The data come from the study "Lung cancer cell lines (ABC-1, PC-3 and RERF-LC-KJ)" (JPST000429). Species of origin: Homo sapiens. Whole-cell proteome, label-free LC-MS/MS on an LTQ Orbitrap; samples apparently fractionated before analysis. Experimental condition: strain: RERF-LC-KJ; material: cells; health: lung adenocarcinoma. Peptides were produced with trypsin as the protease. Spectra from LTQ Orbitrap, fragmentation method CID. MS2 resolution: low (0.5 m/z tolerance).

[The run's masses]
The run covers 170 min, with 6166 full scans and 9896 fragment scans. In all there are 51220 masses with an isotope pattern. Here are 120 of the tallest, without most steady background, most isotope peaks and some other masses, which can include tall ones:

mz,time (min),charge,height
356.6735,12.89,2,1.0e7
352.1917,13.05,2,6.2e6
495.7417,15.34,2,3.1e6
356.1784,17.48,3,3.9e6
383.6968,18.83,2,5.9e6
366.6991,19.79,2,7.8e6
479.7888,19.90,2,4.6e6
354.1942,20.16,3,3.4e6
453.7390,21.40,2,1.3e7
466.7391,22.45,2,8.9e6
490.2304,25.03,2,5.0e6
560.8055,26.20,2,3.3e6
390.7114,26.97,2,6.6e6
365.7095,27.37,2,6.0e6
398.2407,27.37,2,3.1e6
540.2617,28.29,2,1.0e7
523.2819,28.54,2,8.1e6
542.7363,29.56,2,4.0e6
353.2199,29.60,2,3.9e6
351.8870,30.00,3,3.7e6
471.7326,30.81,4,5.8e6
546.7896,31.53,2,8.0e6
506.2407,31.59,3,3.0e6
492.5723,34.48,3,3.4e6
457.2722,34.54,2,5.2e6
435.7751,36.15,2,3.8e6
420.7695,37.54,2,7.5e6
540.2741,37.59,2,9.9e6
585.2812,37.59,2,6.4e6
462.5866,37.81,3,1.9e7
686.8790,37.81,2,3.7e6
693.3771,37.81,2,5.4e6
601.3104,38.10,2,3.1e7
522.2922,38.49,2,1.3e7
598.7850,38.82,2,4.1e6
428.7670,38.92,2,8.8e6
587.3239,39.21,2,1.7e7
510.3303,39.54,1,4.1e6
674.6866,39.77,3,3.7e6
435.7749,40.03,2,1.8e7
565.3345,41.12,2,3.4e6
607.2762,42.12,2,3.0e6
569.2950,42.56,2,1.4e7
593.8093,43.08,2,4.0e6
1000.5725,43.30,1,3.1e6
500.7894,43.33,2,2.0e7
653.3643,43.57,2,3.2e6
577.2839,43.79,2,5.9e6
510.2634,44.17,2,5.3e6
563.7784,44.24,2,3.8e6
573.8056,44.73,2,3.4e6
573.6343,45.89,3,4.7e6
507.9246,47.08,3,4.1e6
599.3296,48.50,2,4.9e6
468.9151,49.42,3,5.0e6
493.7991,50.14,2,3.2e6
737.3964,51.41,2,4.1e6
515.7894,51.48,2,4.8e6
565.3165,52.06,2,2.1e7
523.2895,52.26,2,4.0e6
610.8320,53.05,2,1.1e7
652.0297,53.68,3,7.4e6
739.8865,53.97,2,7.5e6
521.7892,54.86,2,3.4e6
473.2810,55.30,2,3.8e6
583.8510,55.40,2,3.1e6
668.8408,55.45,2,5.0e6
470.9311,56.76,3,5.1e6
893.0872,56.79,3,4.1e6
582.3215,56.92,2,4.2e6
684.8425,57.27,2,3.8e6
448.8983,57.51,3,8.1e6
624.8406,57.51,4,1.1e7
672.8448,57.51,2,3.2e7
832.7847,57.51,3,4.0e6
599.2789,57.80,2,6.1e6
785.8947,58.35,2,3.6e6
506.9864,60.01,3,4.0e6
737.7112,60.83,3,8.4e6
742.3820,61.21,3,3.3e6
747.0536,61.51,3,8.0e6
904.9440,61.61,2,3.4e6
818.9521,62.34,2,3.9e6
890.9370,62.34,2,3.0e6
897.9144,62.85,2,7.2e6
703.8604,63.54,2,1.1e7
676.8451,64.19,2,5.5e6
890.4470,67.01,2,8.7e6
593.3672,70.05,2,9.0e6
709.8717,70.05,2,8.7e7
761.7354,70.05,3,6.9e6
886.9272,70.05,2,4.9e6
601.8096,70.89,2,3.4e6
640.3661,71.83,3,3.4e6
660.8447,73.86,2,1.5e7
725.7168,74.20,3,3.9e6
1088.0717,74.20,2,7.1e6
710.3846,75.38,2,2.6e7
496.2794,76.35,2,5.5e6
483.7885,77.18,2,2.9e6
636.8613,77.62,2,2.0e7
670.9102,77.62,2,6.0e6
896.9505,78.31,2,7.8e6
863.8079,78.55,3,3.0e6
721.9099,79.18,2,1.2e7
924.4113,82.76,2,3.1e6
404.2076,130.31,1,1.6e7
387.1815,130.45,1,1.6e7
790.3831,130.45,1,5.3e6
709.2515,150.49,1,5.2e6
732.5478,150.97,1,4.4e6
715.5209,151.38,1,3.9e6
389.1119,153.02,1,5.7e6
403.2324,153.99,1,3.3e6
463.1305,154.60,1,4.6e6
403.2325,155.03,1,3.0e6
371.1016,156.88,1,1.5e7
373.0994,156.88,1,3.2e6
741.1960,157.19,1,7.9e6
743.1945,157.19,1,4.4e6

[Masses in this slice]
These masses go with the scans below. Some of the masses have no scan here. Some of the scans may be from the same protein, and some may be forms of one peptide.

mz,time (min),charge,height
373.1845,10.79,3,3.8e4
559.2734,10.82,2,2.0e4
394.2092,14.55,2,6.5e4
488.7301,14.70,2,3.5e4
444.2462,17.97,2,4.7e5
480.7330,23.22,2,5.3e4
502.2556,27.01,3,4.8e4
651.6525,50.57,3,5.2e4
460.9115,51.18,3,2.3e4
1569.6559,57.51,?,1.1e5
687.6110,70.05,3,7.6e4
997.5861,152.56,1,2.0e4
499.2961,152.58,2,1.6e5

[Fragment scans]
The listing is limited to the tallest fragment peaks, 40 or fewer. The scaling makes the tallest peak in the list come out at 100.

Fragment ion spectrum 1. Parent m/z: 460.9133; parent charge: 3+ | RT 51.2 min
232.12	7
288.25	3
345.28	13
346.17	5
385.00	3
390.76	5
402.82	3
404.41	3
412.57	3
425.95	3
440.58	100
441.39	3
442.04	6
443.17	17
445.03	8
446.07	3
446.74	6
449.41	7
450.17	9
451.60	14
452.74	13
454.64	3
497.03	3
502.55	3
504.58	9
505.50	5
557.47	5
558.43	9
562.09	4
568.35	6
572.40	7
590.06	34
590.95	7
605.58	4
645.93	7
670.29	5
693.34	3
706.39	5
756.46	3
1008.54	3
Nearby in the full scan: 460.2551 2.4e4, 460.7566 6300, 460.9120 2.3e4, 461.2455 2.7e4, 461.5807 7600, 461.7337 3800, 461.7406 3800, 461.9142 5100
Leading candidate: VDPQQPSAKGPTR
Probability correct: 0.35
Peak labels:
y(5) 558.43
b(4) 440.58
b(5) 568.35
b(10) 1008.54
b(10)^2+ 504.58
b(4) isotope 441.39

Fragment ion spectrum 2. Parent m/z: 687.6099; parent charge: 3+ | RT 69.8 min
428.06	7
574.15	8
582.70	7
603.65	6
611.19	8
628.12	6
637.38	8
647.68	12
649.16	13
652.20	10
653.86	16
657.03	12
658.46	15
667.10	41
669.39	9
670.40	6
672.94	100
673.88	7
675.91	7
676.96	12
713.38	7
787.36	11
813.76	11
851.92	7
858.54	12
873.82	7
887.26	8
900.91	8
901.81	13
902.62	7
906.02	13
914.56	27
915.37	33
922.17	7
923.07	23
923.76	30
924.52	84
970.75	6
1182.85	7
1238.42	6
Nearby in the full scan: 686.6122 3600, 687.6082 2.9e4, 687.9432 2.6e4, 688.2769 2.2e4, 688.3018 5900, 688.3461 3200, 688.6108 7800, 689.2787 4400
Leading candidate: EEKDPGMGAMGGMGGGMGGGMF
Probability correct: 0.60
Peak labels:
y(8) 713.38
y(20)^2+ 901.81
b(7) 787.36
b(9) 915.37
b(13)-H2O^2+ 637.38
b(20)-H2O^2+ 873.82

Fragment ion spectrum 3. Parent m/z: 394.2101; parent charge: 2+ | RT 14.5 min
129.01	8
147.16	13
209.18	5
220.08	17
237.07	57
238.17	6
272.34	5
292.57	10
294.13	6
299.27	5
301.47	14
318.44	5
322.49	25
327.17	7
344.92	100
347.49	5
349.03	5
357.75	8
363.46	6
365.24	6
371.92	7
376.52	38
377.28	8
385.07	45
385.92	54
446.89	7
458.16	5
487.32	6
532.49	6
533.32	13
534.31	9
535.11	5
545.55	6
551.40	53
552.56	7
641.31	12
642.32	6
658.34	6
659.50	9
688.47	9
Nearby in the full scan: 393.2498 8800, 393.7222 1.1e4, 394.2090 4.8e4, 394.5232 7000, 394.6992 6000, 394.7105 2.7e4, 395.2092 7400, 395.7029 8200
Leading candidate: VHSYPGK
Probability correct: 0.98
Peak labels:
y(1) 147.16
y(3) 301.47
y(5) 551.40
y(6) 688.47
y(6)^2+ 344.92
b(2) 237.07
b(4) 487.32
b(6) 641.31
y(5)-H2O 533.32
a(2) 209.18
precursor-H2O^2+ 385.07
y(5) isotope 552.56
b(6) isotope 642.32

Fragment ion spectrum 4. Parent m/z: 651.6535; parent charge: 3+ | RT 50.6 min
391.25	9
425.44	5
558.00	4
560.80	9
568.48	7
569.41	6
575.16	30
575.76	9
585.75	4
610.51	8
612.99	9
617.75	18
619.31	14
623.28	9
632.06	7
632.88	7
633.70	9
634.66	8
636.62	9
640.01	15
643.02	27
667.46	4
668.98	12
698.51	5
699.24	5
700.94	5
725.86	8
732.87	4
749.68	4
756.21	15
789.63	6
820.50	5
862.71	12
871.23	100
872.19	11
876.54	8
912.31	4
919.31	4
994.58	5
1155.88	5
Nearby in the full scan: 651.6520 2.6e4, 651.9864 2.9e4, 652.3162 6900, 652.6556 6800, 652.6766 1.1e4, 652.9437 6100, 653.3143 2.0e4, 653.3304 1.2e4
Leading candidate: unknown

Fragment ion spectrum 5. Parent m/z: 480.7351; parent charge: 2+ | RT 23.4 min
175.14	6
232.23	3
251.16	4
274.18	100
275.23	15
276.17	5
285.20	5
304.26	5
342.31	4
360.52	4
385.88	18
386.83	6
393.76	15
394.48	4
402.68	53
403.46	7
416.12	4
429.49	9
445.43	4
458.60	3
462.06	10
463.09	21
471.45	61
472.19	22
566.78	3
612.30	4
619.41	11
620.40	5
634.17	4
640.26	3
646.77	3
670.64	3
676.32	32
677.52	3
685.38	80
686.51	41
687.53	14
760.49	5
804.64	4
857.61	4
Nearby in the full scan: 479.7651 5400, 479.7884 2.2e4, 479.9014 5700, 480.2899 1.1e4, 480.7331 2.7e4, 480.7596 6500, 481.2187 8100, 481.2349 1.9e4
Leading candidate: GVQGPSMER
Probability correct: 0.75
Peak labels:
y(1) 175.14
y(2) 304.26
y(5) 619.41
y(6) 676.32
y(7)^2+ 402.68
b(3) 285.20
b(4) 342.31
y(7)-H2O^2+ 393.76
b(7)-NH3 640.26
precursor-H2O^2+ 471.45
y(5) isotope 620.40
y(6) isotope 677.52

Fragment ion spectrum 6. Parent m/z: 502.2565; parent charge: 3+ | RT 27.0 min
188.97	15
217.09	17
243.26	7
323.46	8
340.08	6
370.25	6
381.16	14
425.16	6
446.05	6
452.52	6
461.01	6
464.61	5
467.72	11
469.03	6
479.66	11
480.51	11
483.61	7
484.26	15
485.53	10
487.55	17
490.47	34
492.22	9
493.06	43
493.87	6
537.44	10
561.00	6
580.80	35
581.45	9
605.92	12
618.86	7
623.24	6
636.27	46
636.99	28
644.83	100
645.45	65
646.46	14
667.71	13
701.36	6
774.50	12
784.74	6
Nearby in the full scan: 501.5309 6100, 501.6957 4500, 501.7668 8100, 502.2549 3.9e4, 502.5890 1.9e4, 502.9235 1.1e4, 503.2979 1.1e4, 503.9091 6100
Leading candidate: TQM(+15.99)KTHDAESVLK as its M+1 isotope
Probability correct: 0.35
Peak labels:
y(7)^2+ 381.16
y(2)-NH3 243.26

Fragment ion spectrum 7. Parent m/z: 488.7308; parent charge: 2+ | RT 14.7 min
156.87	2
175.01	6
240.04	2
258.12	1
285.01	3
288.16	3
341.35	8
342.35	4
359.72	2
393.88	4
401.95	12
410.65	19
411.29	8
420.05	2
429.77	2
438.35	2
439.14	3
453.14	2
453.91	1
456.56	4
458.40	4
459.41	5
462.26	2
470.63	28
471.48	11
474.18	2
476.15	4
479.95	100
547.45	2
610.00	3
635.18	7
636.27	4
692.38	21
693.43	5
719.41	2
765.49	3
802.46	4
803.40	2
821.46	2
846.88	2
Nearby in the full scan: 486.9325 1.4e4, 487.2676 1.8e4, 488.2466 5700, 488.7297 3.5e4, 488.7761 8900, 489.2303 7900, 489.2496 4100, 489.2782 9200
Leading candidate: GVQGPSM(+15.99)ER
Probability correct: 0.98
Peak labels:
y(1) 175.01
y(5) 635.18
y(6) 692.38
y(7)^2+ 410.65
b(3) 285.01
b(5) 439.14
precursor-H2O^2+ 479.95
y(6) isotope 693.43

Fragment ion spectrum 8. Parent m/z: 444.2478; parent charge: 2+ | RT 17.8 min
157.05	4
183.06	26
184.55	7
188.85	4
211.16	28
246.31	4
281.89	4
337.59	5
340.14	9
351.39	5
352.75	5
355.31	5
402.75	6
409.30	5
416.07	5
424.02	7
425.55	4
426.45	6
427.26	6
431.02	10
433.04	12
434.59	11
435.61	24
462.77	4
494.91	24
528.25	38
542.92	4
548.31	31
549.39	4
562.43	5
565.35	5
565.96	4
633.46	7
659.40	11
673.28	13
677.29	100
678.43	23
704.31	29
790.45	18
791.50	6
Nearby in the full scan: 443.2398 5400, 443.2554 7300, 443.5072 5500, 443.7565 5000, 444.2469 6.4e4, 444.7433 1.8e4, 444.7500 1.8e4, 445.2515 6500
Leading candidate: PLESSQVK
Probability correct: 0.85
Peak labels:
y(2) 246.31
y(5) 548.31
y(6) 677.29
y(7) 790.45
b(2) 211.16
b(3) 340.14
b(4) 427.26
y(6)-H2O 659.40
b(4)-H2O 409.30
a(2) 183.06
y(5) isotope 549.39
y(6) isotope 678.43
y(7) isotope 791.50

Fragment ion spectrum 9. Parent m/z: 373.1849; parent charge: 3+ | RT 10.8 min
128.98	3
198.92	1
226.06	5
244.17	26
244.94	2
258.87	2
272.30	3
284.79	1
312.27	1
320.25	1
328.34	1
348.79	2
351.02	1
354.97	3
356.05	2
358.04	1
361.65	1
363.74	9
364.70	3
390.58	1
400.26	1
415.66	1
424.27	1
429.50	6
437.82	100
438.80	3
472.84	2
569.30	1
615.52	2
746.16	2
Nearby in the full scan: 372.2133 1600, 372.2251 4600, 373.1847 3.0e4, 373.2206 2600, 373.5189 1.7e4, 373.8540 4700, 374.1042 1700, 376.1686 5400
Leading candidate: KDEEKEDPK
Probability correct: 0.90
Peak labels:
y(1)-H2O 128.98
y(2) or b(2) 244.17
y(7)^2+ or b(7)^2+ 437.82

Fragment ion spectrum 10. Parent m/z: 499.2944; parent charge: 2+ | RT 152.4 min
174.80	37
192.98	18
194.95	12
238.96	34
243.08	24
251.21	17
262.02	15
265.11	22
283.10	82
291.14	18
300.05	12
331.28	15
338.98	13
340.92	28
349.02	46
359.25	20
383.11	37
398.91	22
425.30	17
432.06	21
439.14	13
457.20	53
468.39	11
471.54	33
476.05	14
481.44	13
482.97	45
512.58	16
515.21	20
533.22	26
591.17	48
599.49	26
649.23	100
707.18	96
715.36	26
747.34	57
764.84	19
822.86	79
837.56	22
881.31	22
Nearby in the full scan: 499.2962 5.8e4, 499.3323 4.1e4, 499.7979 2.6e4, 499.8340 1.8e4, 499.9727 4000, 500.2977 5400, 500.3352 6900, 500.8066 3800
Leading candidate: ATILISHSR
Probability correct: 0.90
Peak labels:
y(1) 174.80
y(2) 262.02
y(3) 398.91
y(5)^2+ 300.05

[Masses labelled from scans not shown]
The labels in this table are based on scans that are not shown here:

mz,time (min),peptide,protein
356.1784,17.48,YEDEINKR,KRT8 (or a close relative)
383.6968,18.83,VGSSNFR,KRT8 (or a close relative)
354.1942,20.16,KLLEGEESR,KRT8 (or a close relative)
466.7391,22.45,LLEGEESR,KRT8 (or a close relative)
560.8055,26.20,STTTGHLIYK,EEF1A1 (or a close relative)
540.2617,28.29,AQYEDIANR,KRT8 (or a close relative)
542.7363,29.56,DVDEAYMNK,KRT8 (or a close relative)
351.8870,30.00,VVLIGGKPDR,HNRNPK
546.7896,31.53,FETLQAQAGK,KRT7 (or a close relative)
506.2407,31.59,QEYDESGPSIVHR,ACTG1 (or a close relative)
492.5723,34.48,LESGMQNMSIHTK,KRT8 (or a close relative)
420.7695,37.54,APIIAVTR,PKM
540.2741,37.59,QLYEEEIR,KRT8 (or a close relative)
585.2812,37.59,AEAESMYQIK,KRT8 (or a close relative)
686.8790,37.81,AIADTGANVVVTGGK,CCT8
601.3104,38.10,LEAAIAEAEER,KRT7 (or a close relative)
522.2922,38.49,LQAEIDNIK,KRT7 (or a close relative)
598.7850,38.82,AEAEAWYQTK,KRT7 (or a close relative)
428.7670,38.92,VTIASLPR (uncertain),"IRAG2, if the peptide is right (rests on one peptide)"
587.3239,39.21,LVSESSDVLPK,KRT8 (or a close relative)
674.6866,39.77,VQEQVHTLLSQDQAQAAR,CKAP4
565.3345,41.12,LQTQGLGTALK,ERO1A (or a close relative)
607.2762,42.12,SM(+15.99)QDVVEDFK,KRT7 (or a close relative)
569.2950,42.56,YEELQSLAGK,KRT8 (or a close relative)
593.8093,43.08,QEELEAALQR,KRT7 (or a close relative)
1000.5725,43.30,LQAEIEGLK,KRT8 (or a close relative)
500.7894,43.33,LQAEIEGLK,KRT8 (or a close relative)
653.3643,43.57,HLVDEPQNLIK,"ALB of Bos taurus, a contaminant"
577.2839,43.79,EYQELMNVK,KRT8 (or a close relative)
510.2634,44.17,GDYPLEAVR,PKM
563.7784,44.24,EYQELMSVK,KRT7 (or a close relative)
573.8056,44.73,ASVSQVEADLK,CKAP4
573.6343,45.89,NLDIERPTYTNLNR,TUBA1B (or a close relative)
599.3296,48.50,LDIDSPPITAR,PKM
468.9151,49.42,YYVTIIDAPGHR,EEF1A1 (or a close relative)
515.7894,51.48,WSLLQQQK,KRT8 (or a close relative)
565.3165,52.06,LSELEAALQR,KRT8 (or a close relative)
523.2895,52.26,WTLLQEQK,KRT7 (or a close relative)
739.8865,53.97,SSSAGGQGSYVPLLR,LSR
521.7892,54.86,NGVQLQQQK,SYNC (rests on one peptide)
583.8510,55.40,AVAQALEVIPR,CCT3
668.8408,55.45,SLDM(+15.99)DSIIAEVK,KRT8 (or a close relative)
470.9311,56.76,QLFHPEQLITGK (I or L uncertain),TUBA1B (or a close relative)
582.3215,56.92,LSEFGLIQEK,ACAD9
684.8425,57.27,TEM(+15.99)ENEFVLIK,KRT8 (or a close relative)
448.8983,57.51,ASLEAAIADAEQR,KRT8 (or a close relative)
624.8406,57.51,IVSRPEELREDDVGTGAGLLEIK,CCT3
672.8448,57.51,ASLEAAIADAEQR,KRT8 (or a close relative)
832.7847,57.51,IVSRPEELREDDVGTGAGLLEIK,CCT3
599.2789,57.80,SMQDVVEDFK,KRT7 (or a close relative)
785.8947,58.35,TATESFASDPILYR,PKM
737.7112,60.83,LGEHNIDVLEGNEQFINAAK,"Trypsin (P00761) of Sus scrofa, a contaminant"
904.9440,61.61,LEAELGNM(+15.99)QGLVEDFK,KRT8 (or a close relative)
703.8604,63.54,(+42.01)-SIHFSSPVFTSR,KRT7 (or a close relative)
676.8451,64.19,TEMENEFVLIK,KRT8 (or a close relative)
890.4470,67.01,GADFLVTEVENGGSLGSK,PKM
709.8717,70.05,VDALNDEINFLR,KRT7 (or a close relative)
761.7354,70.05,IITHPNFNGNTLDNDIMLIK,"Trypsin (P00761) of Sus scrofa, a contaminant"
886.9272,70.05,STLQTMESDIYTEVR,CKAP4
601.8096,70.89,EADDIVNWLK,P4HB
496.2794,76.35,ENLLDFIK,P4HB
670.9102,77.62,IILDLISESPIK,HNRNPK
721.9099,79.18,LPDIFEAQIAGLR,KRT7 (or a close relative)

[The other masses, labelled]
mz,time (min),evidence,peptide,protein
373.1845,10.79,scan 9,KDEEKEDPK,NAP1L1
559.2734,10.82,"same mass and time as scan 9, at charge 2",KDEEKEDPK,NAP1L1
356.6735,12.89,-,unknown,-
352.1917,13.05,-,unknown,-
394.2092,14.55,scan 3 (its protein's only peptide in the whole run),VHSYPGK,TEX15 (rests on one peptide)
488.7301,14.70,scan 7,GVQGPSM(+15.99)ER,a variant or close relative of SPINT1
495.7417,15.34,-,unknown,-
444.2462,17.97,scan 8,PLESSQVK,-
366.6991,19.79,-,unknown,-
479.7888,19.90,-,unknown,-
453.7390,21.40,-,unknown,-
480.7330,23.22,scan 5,GVQGPSMER (uncertain),"a variant or close relative of SPINT1, if the peptide is right"
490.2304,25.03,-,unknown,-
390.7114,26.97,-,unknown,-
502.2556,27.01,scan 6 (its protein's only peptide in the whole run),TQM(+15.99)KTHDAESVLK as its M+1 isotope (only a guess),"ZNF407, if the peptide is right (rests on one peptide)"
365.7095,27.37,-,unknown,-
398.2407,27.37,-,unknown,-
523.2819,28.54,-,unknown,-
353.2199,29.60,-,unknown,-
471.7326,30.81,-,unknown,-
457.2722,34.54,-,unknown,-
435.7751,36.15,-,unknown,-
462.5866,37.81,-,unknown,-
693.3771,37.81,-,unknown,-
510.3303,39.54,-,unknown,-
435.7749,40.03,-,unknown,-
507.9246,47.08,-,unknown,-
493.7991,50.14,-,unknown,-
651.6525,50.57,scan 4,unknown,-
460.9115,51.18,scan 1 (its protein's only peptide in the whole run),VDPQQPSAKGPTR (only a guess),"CXorf49, if the peptide is right (rests on one peptide)"
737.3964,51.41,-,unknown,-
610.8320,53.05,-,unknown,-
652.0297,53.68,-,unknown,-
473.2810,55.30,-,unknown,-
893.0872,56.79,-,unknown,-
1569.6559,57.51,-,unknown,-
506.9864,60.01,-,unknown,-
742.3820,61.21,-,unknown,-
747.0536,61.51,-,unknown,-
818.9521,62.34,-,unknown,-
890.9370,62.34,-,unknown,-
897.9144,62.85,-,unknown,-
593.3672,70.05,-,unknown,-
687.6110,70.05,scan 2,EEKDPGMGAMGGMGGGMGGGMF (uncertain),"HSPD1, if the peptide is right"
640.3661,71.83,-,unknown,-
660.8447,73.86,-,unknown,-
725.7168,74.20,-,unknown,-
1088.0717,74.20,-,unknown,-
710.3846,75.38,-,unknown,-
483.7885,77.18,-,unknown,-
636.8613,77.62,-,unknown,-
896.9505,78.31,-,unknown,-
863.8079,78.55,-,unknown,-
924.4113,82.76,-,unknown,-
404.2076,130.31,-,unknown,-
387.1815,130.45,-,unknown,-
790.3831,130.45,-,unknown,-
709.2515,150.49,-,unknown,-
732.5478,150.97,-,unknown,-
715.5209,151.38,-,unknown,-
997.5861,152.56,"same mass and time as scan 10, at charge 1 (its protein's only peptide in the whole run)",ATILISHSR,PAPPA2 (rests on one peptide)
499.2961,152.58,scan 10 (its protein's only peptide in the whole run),ATILISHSR,PAPPA2 (rests on one peptide)
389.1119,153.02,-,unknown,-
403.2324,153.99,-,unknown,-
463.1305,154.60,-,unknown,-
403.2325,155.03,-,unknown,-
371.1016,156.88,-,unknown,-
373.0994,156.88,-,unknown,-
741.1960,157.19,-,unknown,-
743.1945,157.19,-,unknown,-